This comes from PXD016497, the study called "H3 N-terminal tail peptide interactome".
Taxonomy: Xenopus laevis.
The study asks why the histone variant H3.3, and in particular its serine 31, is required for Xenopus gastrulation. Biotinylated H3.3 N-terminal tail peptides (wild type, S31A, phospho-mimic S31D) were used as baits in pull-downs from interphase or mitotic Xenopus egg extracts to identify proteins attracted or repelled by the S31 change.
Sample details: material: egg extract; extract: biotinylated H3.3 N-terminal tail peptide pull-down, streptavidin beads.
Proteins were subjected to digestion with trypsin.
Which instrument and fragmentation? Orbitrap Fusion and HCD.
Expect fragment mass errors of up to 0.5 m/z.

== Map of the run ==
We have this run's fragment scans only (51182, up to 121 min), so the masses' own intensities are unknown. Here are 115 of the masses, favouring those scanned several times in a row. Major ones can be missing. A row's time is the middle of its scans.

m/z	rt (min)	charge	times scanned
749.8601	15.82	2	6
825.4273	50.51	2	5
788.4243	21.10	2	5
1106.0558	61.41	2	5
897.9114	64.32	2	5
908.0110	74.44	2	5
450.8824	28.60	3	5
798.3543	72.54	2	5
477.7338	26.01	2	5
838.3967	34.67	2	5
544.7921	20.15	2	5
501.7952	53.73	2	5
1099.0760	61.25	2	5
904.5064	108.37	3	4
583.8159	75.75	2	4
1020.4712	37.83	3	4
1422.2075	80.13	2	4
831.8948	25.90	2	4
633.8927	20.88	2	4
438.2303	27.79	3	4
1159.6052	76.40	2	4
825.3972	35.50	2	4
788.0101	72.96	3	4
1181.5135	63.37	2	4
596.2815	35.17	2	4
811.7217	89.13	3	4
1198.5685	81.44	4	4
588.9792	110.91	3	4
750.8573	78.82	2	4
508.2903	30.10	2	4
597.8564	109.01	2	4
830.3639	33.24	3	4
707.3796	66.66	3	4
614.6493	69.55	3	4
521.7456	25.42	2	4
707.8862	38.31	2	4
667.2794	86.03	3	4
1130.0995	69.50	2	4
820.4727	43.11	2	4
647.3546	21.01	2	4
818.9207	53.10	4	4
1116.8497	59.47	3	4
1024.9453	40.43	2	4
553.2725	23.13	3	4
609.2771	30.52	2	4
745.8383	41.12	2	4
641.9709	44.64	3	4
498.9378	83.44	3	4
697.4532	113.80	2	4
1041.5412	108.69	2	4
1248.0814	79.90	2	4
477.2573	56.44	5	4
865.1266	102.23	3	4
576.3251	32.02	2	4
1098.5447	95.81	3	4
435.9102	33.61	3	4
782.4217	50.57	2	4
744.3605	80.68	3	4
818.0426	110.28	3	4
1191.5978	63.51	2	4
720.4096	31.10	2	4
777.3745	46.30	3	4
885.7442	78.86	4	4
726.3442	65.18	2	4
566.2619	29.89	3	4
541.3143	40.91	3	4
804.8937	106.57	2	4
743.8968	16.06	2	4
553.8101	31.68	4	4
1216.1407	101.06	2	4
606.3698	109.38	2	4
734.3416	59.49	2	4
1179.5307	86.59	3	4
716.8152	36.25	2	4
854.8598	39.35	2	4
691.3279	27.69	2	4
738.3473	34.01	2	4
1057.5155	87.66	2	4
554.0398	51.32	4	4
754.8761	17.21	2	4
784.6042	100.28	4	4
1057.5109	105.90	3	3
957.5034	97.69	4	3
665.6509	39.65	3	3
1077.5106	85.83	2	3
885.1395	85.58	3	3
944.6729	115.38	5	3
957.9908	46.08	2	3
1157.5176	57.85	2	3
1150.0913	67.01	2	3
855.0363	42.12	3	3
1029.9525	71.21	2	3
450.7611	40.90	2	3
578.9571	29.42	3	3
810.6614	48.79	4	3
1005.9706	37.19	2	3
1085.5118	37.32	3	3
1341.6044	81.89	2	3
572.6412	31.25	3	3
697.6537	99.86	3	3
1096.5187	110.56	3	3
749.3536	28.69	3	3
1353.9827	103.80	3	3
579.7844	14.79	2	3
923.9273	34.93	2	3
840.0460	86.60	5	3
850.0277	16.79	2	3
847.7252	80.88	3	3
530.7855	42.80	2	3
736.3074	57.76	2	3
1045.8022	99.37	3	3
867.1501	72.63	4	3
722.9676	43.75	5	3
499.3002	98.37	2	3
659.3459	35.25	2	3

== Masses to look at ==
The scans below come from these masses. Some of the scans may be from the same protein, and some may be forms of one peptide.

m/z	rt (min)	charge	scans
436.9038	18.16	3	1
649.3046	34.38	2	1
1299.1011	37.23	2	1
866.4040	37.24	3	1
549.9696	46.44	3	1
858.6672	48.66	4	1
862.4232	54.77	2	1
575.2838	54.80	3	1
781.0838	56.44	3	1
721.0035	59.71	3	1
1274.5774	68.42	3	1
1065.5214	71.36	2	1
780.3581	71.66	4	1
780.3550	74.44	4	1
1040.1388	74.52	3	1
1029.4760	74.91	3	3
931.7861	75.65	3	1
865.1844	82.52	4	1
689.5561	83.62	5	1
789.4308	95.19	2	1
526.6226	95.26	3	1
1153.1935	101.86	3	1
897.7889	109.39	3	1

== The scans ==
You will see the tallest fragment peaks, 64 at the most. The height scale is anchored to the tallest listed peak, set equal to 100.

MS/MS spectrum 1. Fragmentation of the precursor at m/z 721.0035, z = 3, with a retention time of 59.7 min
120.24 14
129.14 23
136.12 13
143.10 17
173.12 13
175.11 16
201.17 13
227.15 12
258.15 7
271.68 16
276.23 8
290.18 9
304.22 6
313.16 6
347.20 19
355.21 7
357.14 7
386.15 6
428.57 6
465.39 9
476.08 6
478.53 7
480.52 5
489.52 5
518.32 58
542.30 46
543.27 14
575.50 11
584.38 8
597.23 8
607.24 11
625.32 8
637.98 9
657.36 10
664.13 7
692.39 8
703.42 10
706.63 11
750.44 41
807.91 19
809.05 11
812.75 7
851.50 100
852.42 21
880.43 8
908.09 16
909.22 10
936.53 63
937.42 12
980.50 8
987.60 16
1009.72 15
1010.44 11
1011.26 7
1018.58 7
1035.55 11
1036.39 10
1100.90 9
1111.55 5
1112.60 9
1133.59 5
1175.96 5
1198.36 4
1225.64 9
Rank 1: AAFGISDSYVDGSSFDPNRR - confident, 99%
Fragment matches: 120.24 immonium F; 136.12 immonium Y; 143.10 b2; 175.11 y1; 271.68 y4++; 290.18 b3; 313.16 y2-H2O; 347.20 b4; 518.32 y9++; 542.30 y4; 543.27 y4 isotope; 625.32 y11++; 657.36 y5; 750.44 y13++; 807.91 y14++; 851.50 y15++; 908.09 y16++; 936.53 y17++; 1010.44 y18++; 1018.58 y9-NH3; 1035.55 y9; 1133.59 y10-NH3

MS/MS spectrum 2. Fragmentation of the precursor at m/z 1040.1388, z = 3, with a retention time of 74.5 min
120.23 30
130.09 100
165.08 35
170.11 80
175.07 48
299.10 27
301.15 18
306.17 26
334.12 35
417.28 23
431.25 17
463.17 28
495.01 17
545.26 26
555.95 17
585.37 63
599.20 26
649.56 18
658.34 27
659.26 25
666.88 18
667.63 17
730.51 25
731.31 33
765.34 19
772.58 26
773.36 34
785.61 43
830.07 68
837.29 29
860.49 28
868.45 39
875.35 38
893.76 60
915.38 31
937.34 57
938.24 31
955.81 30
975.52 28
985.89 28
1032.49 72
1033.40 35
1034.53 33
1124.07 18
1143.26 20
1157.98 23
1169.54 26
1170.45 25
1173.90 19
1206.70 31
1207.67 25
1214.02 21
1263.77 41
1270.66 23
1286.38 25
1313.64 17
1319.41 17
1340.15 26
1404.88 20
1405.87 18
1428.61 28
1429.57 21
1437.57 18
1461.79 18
Rank 1: unidentified

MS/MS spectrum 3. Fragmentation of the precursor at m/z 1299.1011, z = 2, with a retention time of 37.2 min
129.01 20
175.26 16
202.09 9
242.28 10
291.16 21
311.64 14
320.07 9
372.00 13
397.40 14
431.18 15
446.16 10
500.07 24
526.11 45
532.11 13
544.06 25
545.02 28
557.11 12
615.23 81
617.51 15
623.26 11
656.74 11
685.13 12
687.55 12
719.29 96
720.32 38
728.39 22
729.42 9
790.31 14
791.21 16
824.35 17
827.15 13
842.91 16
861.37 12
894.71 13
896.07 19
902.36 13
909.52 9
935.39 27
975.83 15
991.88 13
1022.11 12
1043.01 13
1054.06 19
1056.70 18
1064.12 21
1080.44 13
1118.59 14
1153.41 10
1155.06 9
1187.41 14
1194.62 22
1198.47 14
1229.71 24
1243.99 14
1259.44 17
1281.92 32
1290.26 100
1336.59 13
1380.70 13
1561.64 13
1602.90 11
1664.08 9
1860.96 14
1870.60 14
Rank 1: [+42.0106]-AEETAALSTEKTEDTSTAPSTSAEK - probable, 90%
Fragment matches: 129.01 y1-H2O; 372.00 b3; 526.11 b5-H2O; 544.06 b5; 615.23 b6; 719.29 y7; 720.32 y7 isotope; 728.39 b7; 729.42 b7 isotope; 790.31 y8; 935.39 y18++; 991.88 y19++; 1194.62 y12; 1290.26 precursor-H2O++

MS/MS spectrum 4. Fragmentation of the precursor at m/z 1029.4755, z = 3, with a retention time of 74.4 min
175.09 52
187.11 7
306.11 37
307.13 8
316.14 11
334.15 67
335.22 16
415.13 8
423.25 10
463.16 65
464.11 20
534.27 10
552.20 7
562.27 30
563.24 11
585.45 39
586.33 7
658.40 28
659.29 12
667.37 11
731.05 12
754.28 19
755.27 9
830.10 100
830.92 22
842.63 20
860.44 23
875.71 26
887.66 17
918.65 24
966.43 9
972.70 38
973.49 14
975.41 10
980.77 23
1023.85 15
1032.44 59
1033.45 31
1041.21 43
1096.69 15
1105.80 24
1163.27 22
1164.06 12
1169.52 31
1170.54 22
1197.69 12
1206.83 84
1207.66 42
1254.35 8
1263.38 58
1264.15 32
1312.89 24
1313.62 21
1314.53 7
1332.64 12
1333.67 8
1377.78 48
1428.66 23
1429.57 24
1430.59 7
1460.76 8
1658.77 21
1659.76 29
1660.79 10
Rank 1: FWEVISDEHGIDPTGAYHGDSDLQLER - confident, 99%
Fragment matches: 175.09 y1; 306.11 a2; 316.14 b2-H2O; 334.15 b2; 463.16 b3; 464.11 b3 isotope; 534.27 a4; 562.27 b4; 563.24 b4 isotope; 585.45 y10++; 658.40 y5; 659.29 y5 isotope; 731.05 y13++; 754.28 b13-H2O++; 830.10 y15++; 842.63 b15++ or y23+++; 860.44 y7; 875.71 y24+++; 887.66 y16++; 918.65 y25+++; 972.70 y18++; 975.41 y8; 980.77 y26+++; 1023.85 precursor-H2O+++; 1032.44 y9; 1033.45 y9 isotope; 1041.21 y19++; 1096.69 y20-H2O++; 1105.80 y20++; 1163.27 y21++; 1169.52 y10; 1170.54 y10 isotope; 1197.69 y22-H2O++; 1206.83 y22++; 1263.38 y23++; 1312.89 y24++; 1313.62 b11; 1332.64 y11; 1333.67 y11 isotope; 1428.66 b12; 1429.57 b12 isotope; 1460.76 y13; 1658.77 y15

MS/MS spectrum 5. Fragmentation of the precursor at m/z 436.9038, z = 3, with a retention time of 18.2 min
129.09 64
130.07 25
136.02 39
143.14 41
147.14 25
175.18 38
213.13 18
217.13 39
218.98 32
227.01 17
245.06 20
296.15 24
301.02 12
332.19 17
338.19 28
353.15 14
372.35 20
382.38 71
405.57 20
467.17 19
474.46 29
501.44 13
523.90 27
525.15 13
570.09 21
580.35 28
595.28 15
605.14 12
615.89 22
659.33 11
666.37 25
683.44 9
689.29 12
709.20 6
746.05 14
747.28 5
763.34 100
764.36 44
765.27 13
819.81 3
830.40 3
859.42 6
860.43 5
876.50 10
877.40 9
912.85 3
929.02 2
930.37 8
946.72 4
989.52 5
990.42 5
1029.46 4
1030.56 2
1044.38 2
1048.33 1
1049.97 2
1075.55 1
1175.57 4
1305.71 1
Rank 1: TSMLLPAKEYR - confident, 99%
Fragment matches: 136.02 immonium Y; 175.18 y1; 217.13 b4++ or y5-H2O+++; 338.19 y2; 382.38 y6++; 467.17 y3; 595.28 y4; 666.37 y5; 763.34 y6; 764.36 y6 isotope; 859.42 y7-NH3; 876.50 y7; 989.52 y8

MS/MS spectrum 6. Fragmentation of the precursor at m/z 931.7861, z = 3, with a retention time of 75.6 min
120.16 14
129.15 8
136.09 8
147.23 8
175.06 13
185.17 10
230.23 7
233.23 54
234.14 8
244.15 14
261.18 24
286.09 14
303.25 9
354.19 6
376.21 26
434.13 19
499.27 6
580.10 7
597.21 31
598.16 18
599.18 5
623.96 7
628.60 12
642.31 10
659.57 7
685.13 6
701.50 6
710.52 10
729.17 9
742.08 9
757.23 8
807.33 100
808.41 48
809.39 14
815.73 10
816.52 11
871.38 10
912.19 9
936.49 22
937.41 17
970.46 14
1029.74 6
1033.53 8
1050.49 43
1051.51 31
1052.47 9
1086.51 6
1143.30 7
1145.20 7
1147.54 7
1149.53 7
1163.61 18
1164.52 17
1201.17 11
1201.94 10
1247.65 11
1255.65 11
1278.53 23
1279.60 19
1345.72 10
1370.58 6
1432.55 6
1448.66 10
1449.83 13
Rank 1: FIDPSAKEEDNVGLDLNEPIYMQR - confident, 99%
Fragment matches: 120.16 immonium F; 136.09 immonium Y; 175.06 y1; 233.23 a2; 261.18 b2; 286.09 y2-NH3; 303.25 y2; 376.21 b3; 434.13 y3; 580.10 y4-NH3; 597.21 y4; 623.96 b11++; 710.52 y5; 807.33 y6; 808.41 y6 isotope; 815.73 b15++; 871.38 b8-NH3; 936.49 y7; 937.41 y7 isotope; 1033.53 b19-H2O++ or y8-NH3; 1050.49 y8; 1051.51 y8 isotope; 1163.61 y9; 1278.53 y10; 1279.60 y10 isotope; 1345.72 b12; 1448.66 y12

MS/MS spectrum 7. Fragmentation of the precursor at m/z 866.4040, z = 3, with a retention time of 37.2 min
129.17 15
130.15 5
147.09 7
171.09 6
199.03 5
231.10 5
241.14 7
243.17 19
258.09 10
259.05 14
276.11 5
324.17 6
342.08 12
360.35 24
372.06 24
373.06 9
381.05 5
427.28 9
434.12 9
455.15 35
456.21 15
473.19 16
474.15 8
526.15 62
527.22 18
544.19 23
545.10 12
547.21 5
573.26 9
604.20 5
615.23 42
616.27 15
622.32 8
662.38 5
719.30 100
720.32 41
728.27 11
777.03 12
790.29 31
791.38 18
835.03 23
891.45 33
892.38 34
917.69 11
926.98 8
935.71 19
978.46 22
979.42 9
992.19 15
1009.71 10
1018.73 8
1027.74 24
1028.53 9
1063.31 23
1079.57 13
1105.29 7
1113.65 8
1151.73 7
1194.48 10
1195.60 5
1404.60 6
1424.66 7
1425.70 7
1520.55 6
The same neutral mass as scan 3, at another charge and at about the same time. Recurring here: scan 3's b5, b6, b7, y7, y8, y12, y18++ and y19++.
Rank 1: [+42.0106]-AEETAALSTEKTEDTSTAPSTSAEK - confident, 99%
Fragment matches: 129.17 y1-H2O; 147.09 y1; 243.17 b2; 258.09 y2-H2O; 276.11 y2; 360.35 y7++; 372.06 b3; 373.06 b3 isotope; 434.12 y4; 455.15 b4-H2O; 473.19 b4; 526.15 b5-H2O; 527.22 b5-H2O isotope; 544.19 b5; 604.20 y6-H2O; 615.23 b6; 616.27 b6 isotope; 622.32 y6; 662.38 y13++; 719.30 y7; 720.32 y7 isotope; 728.27 b7; 777.03 y15++; 790.29 y8; 791.38 y8 isotope; 891.45 y9; 892.38 y17++; 935.71 y18++; 978.46 y10; 979.42 y10 isotope; 992.19 y19++; 1027.74 y20++; 1063.31 y21++; 1079.57 y11; 1113.65 y22++; 1194.48 y12; 1195.60 y12 isotope; 1424.66 y14; 1425.70 y14 isotope

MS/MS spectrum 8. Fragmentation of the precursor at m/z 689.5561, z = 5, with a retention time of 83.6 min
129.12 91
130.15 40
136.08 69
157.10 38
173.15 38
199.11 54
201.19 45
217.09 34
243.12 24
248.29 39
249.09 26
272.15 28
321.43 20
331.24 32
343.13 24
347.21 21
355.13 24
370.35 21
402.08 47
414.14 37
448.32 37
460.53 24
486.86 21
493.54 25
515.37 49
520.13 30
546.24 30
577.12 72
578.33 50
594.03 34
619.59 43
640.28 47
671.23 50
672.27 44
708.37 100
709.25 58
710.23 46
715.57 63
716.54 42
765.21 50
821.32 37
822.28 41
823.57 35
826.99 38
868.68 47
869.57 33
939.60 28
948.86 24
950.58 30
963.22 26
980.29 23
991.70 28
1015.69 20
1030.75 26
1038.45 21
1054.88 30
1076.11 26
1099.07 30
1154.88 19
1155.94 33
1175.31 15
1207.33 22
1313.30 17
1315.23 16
Rank 1: LSSNTLHYIHIEQLDKISESPSEIMESLTK via the M+1 peak - probable, 90%
Fragment matches: 129.12 y1-H2O; 136.08 immonium Y; 173.15 a2; 201.19 b2; 248.29 y2; 343.13 y3-H2O; 402.08 b4; 448.32 y4; 515.37 b9++; 577.12 y5; 640.28 b11++; 708.37 y6; 709.25 y6 isotope; 821.32 y7; 950.58 y8; 1038.45 b18-H2O++ or b18-NH3++; 1154.88 b20++

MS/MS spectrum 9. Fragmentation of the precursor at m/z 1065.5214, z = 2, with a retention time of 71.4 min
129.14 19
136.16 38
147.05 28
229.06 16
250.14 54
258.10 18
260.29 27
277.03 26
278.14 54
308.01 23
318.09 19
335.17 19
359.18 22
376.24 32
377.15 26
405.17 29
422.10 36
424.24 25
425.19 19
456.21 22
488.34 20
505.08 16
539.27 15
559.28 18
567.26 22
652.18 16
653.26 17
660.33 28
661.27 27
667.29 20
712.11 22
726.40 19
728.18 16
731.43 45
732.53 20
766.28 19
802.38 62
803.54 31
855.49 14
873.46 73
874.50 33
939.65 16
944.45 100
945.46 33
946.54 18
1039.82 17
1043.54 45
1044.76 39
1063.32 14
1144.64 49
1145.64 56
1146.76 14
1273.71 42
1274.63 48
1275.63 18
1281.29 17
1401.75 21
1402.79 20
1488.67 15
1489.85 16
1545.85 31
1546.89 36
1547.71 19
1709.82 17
Rank 1: NYGSYGSQETVAAAATADLLK - confident, 99%
Fragment matches: 129.14 y1-H2O; 136.16 immonium Y; 147.05 y1; 250.14 a2; 260.29 y2; 278.14 b2; 318.09 b3-NH3; 335.17 b3; 405.17 b4-NH3; 422.10 b4; 488.34 y4; 559.28 y5; 567.26 b5-H2O; 660.33 y6; 712.11 b7-NH3; 731.43 y7; 732.53 y7 isotope; 802.38 y8; 803.54 y8 isotope; 855.49 y9-H2O; 873.46 y9; 874.50 y9 isotope; 944.45 y10; 945.46 y10 isotope; 1043.54 y11; 1144.64 y12; 1273.71 y13; 1401.75 y14; 1402.79 y14 isotope; 1488.67 y15; 1489.85 y15 isotope; 1545.85 y16; 1546.89 y16 isotope

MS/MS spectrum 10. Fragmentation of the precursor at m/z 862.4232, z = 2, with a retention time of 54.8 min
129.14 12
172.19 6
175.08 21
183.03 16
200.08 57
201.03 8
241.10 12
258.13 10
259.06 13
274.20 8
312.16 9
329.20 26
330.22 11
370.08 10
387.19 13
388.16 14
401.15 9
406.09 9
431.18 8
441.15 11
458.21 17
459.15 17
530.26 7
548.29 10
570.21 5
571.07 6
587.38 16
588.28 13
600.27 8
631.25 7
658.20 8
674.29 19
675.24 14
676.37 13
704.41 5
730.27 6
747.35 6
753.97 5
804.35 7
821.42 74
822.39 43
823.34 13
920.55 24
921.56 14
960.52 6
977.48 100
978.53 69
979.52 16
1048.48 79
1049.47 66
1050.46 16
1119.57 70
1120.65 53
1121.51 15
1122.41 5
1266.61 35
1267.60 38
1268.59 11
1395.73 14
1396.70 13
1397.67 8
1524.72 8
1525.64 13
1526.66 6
Rank 1: AQEEFAAGVFSNQAVR - confident, 99%
Fragment matches: 172.19 a2; 175.08 y1; 183.03 b2-NH3; 200.08 b2; 274.20 y2; 312.16 b3-NH3; 329.20 b3; 441.15 b4-NH3; 458.21 b4; 570.21 y5-NH3; 587.38 y5; 658.20 b6-H2O; 674.29 y6; 730.27 b7-NH3; 747.35 b7; 753.97 y14-H2O++; 821.42 y7; 822.39 y7 isotope; 920.55 y8; 921.56 y8 isotope; 960.52 y9-NH3; 977.48 y9; 978.53 y9 isotope; 1048.48 y10; 1049.47 y10 isotope; 1119.57 y11; 1120.65 y11 isotope; 1266.61 y12; 1395.73 y13; 1396.70 y13 isotope; 1524.72 y14

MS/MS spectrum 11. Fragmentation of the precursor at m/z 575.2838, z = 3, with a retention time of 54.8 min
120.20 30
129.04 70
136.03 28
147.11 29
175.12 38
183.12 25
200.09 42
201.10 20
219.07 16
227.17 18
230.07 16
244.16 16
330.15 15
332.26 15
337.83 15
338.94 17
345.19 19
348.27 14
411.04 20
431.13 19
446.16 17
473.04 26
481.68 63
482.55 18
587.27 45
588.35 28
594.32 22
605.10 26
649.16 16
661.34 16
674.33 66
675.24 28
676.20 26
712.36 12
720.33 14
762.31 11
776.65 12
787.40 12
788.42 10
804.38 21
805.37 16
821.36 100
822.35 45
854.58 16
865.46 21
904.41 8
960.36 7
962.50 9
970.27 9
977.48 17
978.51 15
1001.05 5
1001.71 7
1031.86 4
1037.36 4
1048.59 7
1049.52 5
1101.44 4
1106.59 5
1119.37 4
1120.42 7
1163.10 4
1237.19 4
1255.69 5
The same neutral mass as scan 10, at another charge and at about the same time. The peaks in common include that scan's b2, y1, y5, y6, y7, y9 and y10.
Rank 1: AQEEFAAGVFSNQAVR - confident, 99%
Fragment matches: 175.12 y1; 183.12 b2-NH3; 200.09 b2; 337.83 y6++; 345.19 y3; 587.27 y5; 605.10 b5; 674.33 y6; 675.24 y6 isotope; 804.38 b8 or y7-NH3; 821.36 y7; 822.35 y7 isotope; 960.36 y9-NH3; 977.48 y9; 1048.59 y10; 1049.52 y10 isotope; 1101.44 y11-H2O; 1120.42 b11-NH3

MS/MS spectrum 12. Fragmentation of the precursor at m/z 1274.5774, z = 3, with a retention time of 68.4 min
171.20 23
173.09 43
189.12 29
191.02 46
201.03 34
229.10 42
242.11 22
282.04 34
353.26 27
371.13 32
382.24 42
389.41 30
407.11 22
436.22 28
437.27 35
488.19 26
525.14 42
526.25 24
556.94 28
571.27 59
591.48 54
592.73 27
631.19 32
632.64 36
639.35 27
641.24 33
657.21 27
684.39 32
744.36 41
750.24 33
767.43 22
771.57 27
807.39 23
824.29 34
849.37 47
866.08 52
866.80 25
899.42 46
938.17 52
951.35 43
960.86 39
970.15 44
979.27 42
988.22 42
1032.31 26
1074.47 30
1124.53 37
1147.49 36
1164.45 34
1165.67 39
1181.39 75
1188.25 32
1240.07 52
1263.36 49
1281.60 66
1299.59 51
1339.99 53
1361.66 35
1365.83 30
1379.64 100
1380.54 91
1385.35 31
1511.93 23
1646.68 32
Rank 1: QEPVANGAGN[+0.9840]GDAVVPTNEEAEKAEEASM[+15.9949]ETATVESTA via the M+1 peak - likely, 65%; or QEPVANGAGNGDAVVPTNEEAEKAEEASM[+15.9949]ETATVESTA via the M+2 peak - unlikely, 20%
Fragment matches (best match): 191.02 y2; 407.11 y4; 436.22 b4-H2O; 488.19 y5-H2O; 525.14 b5; 639.35 b6; 767.43 b8; 807.39 b9-NH3; 824.29 b9; 1240.07 b25++; 1281.60 b14; 1339.99 b27++

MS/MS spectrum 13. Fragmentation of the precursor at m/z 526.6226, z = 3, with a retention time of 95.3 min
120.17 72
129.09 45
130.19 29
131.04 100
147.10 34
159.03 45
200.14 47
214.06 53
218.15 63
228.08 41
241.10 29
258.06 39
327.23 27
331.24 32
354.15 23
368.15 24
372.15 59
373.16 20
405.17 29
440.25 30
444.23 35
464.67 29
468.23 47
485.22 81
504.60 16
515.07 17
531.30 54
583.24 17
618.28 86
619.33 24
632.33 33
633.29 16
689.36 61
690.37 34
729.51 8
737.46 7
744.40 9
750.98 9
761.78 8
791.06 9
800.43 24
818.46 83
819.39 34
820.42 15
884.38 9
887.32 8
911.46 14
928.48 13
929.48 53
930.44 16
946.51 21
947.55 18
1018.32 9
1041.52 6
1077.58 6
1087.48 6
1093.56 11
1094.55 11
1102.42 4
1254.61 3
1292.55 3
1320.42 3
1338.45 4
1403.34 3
Rank 1: SAVNLFQEASSLLAK - confident, 99%
Fragment matches: 120.17 immonium F; 129.09 y1-H2O; 131.04 a2; 147.10 y1; 159.03 b2; 200.14 y2-H2O; 218.15 y2; 241.10 b3-NH3; 258.06 b3; 331.24 y3; 354.15 b4-H2O; 372.15 b4; 373.16 b4 isotope; 444.23 y4; 464.67 y9-H2O++; 468.23 b5-NH3; 485.22 b5; 531.30 y5; 618.28 y6; 619.33 y6 isotope; 632.33 b6; 633.29 b6 isotope; 689.36 y7; 690.37 y7 isotope; 800.43 y8-H2O; 818.46 y8; 819.39 y8 isotope; 928.48 y9-H2O; 946.51 y9; 1093.56 y10

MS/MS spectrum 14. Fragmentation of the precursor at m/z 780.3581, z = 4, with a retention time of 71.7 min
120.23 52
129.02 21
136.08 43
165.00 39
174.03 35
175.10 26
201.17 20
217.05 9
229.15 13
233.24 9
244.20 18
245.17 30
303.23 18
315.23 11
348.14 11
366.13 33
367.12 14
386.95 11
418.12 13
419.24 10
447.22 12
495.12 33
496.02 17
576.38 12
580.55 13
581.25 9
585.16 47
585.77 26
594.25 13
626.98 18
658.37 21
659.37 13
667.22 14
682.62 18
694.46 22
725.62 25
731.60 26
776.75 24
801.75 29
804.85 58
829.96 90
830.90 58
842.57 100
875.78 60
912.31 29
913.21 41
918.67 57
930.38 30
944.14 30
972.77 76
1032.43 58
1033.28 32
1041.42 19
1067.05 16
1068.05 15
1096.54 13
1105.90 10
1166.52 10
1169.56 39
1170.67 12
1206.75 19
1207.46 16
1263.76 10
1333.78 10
Against scan 4, this peptide measures about 32.00 Da heavier. Recurring here: scan 4's y9, y10, y18++, y19++, y20++, y22++, y24+++ and y25+++. Moved by the same mass: that scan's b2 to 366.13, b3 to 495.12, b4 to 594.25.
Rank 1: FW[+31.9898]EVISDEHGIDPTGAYHGDSDLQLER - probable, 90%
Fragment matches: 120.23 immonium F; 136.08 immonium Y; 175.10 y1; 348.14 b2-H2O; 366.13 b2; 495.12 b3; 594.25 b4; 658.37 y5; 694.46 y19+++; 804.85 y22+++; 829.96 b14++ or y15++; 842.57 y23+++; 875.78 y24+++; 918.67 y25+++; 944.14 y17++; 972.77 y18++; 1032.43 y9; 1033.28 y9 isotope; 1041.42 y19++; 1096.54 y20-H2O++; 1105.90 y20++; 1169.56 y10; 1170.67 y10 isotope; 1206.75 y22++

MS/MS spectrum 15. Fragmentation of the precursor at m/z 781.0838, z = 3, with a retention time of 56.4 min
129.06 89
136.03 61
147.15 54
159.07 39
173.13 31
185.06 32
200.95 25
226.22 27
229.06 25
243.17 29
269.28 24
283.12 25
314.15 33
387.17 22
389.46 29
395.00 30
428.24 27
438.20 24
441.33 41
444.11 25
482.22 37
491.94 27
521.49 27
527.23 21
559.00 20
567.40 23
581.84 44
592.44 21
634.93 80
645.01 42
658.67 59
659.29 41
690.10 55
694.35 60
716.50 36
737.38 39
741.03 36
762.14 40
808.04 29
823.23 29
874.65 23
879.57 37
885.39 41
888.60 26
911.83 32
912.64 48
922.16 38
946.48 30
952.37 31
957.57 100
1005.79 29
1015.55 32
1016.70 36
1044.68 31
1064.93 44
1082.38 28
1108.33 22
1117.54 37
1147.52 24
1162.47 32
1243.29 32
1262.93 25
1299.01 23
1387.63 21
Rank 1: LASGVAEVNLALEKDDAQQTLR - confident, 99%
Fragment matches: 185.06 b2; 389.46 y3; 428.24 b5; 658.67 y11++; 694.35 y12++; 716.50 y6; 808.04 y14++; 922.16 y16++; 946.48 y8; 957.57 y17++; 1387.63 y12

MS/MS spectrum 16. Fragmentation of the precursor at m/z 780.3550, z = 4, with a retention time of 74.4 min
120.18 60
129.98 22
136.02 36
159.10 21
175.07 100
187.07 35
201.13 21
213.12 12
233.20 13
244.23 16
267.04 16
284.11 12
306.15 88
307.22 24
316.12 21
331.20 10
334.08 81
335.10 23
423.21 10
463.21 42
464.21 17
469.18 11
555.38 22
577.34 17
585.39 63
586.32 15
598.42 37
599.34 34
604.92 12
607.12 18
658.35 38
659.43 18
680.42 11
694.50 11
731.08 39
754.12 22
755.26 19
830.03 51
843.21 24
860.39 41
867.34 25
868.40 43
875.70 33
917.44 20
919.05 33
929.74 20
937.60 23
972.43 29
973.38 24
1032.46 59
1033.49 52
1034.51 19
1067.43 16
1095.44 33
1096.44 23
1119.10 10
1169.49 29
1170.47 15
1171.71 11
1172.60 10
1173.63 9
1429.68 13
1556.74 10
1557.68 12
Rank 1: unidentified

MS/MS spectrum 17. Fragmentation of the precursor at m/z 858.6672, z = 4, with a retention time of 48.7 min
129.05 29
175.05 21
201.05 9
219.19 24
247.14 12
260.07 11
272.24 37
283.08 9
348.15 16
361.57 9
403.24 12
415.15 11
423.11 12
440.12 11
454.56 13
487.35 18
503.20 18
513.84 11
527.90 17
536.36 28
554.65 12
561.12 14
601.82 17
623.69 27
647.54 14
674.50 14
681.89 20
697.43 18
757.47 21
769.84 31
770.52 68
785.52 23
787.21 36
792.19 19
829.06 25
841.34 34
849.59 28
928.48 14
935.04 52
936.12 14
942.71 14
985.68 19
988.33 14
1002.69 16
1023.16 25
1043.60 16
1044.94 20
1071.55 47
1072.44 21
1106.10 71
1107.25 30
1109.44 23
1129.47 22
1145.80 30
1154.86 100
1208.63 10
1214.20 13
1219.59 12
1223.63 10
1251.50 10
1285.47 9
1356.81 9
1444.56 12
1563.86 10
Rank 1: VFTADSTATETPPSGTPQGETALTPEENREGIK - probable, 90%
Fragment matches: 129.05 y1-H2O; 219.19 a2; 247.14 b2; 260.07 y2; 348.15 b3; 536.36 y9++; 770.52 y22+++; 935.04 y17++; 985.68 y18++; 988.33 b20++; 1071.55 y9; 1072.44 y9 isotope; 1106.10 y21++; 1145.80 y22-H2O++; 1154.86 y22++; 1356.81 y12; 1444.56 b15-H2O; 1563.86 b16

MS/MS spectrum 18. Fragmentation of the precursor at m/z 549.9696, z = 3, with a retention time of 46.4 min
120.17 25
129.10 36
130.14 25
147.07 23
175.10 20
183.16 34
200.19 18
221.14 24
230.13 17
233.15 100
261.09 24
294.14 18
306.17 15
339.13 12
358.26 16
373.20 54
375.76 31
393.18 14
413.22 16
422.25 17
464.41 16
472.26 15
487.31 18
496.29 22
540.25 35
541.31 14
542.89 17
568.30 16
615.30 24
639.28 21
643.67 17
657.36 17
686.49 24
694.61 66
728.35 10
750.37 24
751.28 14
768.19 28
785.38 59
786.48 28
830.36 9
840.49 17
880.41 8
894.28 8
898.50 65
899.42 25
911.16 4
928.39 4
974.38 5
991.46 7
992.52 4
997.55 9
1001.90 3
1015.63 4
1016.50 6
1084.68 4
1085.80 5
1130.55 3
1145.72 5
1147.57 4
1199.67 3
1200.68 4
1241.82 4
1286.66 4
Rank 1: LFTSDSVIGLKNPEK - confident, 99%
Fragment matches: 120.17 immonium F; 129.10 y1-H2O; 147.07 y1; 233.15 a2; 261.09 b2; 373.20 y3; 375.76 b7++; 393.18 y7++; 487.31 y4; 542.89 y10++; 615.30 y5; 643.67 y12++; 694.61 y13++; 728.35 y6; 750.37 b7; 768.19 y14++; 785.38 y7; 786.48 y7 isotope; 898.50 y8; 899.42 y8 isotope; 997.55 y9; 1015.63 b10-H2O; 1084.68 y10; 1199.67 y11; 1286.66 y12

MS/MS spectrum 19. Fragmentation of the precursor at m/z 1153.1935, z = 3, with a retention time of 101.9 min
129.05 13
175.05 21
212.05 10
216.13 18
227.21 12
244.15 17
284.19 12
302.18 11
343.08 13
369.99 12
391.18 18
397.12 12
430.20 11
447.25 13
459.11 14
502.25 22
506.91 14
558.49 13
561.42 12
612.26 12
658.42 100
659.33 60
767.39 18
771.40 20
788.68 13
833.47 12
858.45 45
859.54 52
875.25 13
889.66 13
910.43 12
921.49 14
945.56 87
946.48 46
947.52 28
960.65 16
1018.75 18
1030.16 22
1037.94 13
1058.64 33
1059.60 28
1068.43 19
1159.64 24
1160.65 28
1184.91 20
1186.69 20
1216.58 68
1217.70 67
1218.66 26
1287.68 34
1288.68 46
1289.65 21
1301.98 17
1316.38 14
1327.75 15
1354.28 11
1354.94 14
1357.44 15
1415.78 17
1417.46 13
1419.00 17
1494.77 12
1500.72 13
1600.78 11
Rank 1: SDDEMLDDFFHDQSTATSQAGTLSSIPTALTR - probable, 90%
Fragment matches: 175.05 y1; 447.25 b4; 561.42 y5; 658.42 y6; 771.40 y7; 858.45 y8; 945.56 y9; 946.48 y9 isotope; 1058.64 y10; 1059.60 y10 isotope; 1068.43 b9; 1159.64 y11; 1186.69 y23-H2O++; 1216.58 y12; 1287.68 y13; 1415.78 y14

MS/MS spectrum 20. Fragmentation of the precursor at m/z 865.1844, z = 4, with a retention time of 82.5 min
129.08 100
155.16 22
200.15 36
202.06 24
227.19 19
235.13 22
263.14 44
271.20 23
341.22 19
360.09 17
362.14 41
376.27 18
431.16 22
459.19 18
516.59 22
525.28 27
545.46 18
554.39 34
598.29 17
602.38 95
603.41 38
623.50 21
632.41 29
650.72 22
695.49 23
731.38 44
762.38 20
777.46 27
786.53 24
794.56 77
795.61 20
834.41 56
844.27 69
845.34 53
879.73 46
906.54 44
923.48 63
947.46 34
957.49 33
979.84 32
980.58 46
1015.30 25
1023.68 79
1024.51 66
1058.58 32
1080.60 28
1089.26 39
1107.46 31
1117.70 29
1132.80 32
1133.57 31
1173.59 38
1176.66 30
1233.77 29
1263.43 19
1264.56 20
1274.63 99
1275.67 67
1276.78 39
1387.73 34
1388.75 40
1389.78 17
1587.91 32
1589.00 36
Rank 1: KAPGFGGFGSSGGSSMSNSAVSLITDTIIEPEKTK - confident, 99%
Fragment matches: 129.08 y1-H2O; 200.15 b2; 376.27 y3; 554.39 b13++; 602.38 y5; 603.41 y5 isotope; 632.41 b15-H2O++; 731.38 y6; 762.38 b8; 794.56 y14++; 879.73 y16++; 906.54 b10; 923.48 y17++; 957.49 y8; 979.84 b22++ or y18++; 1023.68 y19++; 1058.58 y9; 1089.26 y20++; 1107.46 b13; 1132.80 y21++; 1173.59 y10; 1264.56 b15-NH3; 1274.63 y11; 1275.67 y11 isotope; 1387.73 y12; 1587.91 y14; 1589.00 y14 isotope

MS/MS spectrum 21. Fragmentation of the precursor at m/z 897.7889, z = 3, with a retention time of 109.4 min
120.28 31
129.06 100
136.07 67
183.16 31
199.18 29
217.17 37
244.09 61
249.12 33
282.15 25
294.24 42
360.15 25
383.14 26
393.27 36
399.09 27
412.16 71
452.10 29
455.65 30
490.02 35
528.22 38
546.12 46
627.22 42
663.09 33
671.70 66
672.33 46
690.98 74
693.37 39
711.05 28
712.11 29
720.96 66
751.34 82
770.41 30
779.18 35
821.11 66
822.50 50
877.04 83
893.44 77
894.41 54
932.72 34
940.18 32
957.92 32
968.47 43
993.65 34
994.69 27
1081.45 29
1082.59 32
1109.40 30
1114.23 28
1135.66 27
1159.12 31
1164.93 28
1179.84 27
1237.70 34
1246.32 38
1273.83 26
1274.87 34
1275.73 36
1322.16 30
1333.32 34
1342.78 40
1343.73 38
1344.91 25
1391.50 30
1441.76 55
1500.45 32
Rank 1: ESEEAVPVPITVPS[+79.9663]PSVAAPEIPAPK - possible, 60%; or ESEEAVPVPITVPSPS[+79.9663]VAAPEIPAPK - unlikely, 35%
Fragment matches (best match): 129.06 y1-H2O; 244.09 y2; 412.16 y4; 546.12 b5; 627.22 b6-H2O; 672.33 y13++; 712.11 y14-H2O++ or y14-NH3++; 720.96 y14++; 751.34 y7; 770.41 y15++; 821.11 y16++; 822.50 y8; 893.44 y9; 894.41 y9 isotope; 1109.40 y22++; 1164.93 y23-H2O++ or y23-NH3++

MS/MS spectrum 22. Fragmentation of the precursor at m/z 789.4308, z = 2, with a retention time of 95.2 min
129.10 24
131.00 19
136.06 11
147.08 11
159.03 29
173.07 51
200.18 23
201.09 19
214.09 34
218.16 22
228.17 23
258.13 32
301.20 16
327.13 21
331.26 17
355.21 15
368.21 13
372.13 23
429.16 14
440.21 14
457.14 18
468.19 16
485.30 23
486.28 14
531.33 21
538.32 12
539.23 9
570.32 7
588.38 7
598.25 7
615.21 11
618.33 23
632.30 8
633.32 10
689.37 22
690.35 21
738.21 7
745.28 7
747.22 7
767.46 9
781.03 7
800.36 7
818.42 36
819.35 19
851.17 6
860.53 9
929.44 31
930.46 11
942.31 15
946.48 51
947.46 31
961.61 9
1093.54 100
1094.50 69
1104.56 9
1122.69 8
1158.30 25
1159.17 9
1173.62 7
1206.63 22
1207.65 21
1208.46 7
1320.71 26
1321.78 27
Same neutral mass as scan 13, in a different charge state and at about the same time. Recurring here: scan 13's y2, y3, y5, y6, y7, y8, y9 and y10.
Rank 1: SAVNLFQEASSLLAK - confident, 99%
Fragment matches: 129.10 y1-H2O; 131.00 a2; 147.08 y1; 159.03 b2; 200.18 y2-H2O; 218.16 y2; 258.13 b3; 331.26 y3; 355.21 b4-NH3; 372.13 b4; 457.14 a5; 468.19 b5-NH3; 485.30 b5; 531.33 y5; 615.21 b6-NH3; 618.33 y6; 632.30 b6; 689.37 y7; 800.36 y8-H2O; 818.42 y8; 819.35 y8 isotope; 929.44 y9-NH3; 930.46 y9-NH3 isotope; 946.48 y9; 947.46 y9 isotope; 1093.54 y10; 1094.50 y10 isotope; 1206.63 y11; 1320.71 y12; 1321.78 y12 isotope

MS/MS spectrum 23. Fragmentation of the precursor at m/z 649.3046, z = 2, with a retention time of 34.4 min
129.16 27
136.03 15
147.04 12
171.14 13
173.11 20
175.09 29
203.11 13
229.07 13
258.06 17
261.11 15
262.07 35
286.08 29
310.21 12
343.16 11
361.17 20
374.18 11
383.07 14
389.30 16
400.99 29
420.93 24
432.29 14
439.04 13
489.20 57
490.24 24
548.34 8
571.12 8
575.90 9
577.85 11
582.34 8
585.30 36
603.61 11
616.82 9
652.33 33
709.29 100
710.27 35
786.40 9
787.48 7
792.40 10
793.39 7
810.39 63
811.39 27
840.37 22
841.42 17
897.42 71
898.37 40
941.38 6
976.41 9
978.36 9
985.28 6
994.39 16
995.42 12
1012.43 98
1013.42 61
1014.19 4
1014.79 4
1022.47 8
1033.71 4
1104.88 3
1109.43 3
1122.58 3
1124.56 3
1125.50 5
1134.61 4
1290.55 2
Rank 1: DGLDSTGYGAVSR - confident, 99%
Fragment matches: 136.03 immonium Y; 173.11 b2; 175.09 y1; 258.06 a3; 262.07 y2; 286.08 b3; 343.16 y3-H2O; 361.17 y3; 383.07 b4-H2O; 400.99 b4; 432.29 y4; 489.20 y5; 490.24 y5 isotope; 571.12 b6-H2O; 652.33 y6; 709.29 y7; 710.27 y7 isotope; 792.40 y8-H2O; 810.39 y8; 811.39 y8 isotope; 897.42 y9; 898.37 y9 isotope; 994.39 y10-H2O; 1012.43 y10; 1013.42 y10 isotope; 1125.50 y11

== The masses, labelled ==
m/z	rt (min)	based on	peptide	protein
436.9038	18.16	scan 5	TSMLLPAKEYR	copb2.S
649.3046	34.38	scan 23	DGLDSTGYGAVSR	hnrnph3.S
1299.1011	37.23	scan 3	[+42.0106]-AEETAALSTEKTEDTSTAPSTSAEK	Histone-binding protein N1/N2 (P06180)
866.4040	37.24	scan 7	[+42.0106]-AEETAALSTEKTEDTSTAPSTSAEK	Histone-binding protein N1/N2 (P06180)
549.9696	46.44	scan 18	LFTSDSVIGLKNPEK	Coatomer subunit delta (A0A974HCE7)
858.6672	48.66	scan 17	VFTADSTATETPPSGTPQGETALTPEENREGIK	a variant or close relative of E3 ubiquitin-protein ligase HUWE1 (A0A8J1LIZ5)
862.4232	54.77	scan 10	AQEEFAAGVFSNQAVR	scamp3.L
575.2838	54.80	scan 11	AQEEFAAGVFSNQAVR	scamp3.L
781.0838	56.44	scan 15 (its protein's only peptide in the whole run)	LASGVAEVNLALEKDDAQQTLR	iqgap2.L (rests on one peptide)
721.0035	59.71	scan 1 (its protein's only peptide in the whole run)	AAFGISDSYVDGSSFDPNRR	srrm2.L (rests on one peptide)
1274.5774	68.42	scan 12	QEPVANGAGN[+0.9840]GDAVVPTNEEAEKAEEASM[+15.9949]ETATVESTA via the M+1 peak (uncertain)	Histone-binding protein N1/N2 (P06180)
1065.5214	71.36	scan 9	NYGSYGSQETVAAAATADLLK	scamp3.L
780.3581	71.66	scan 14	FW[+31.9898]EVISDEHGIDPTGAYHGDSDLQLER	tubb4
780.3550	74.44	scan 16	unassigned	-
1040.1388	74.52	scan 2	unassigned	-
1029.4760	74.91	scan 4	FWEVISDEHGIDPTGAYHGDSDLQLER	tubb4
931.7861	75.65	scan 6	FIDPSAKEEDNVGLDLNEPIYMQR	mcm4-b
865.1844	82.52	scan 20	KAPGFGGFGSSGGSSMSNSAVSLITDTIIEPEKTK	Coatomer subunit delta (A0A974HCE7)
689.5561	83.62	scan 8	LSSNTLHYIHIEQLDKISESPSEIMESLTK via the M+1 peak	E3 ubiquitin-protein ligase HUWE1 (A0A8J1LIZ5)
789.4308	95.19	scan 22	SAVNLFQEASSLLAK	Histone-binding protein N1/N2 (P06180)
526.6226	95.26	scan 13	SAVNLFQEASSLLAK	Histone-binding protein N1/N2 (P06180)
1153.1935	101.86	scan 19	SDDEMLDDFFHDQSTATSQAGTLSSIPTALTR	E3 ubiquitin-protein ligase HUWE1 (A0A8J1LIZ5)
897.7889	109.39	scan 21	ESEEAVPVPITVPS[+79.9663]PSVAAPEIPAPK (site uncertain)	copb2.S

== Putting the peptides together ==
- Scans 3, 7, 12, 13 and 22: 3 peptides of Histone-binding protein N1/N2 (P06180). These scans cover residues 2-26, 54-68 and 553-590 of its 590 residues.
- Scans 5 and 21: 2 peptides of Coatomer subunit beta' (copb2.S, Q7ZTR0). These scans cover residues 815-825 and 855-880 of its 915 residues.
- Scans 8, 17 and 19: 3 peptides of E3 ubiquitin-protein ligase HUWE1 (LOC108704466, A0A8J1LIZ5) or of its close relatives.
- Scans 9, 10 and 11: 2 peptides of Secretory carrier-associated membrane protein (scamp3.L, Q6DDF8). These scans cover residues 82-102 and 316-331 of its 348 residues.
- Scans 18 and 20: 2 peptides of Coatomer subunit delta (XELAEV_18035401mg, A0A974HCE7). These scans cover residues 180-214 and 340-354 of its 514 residues.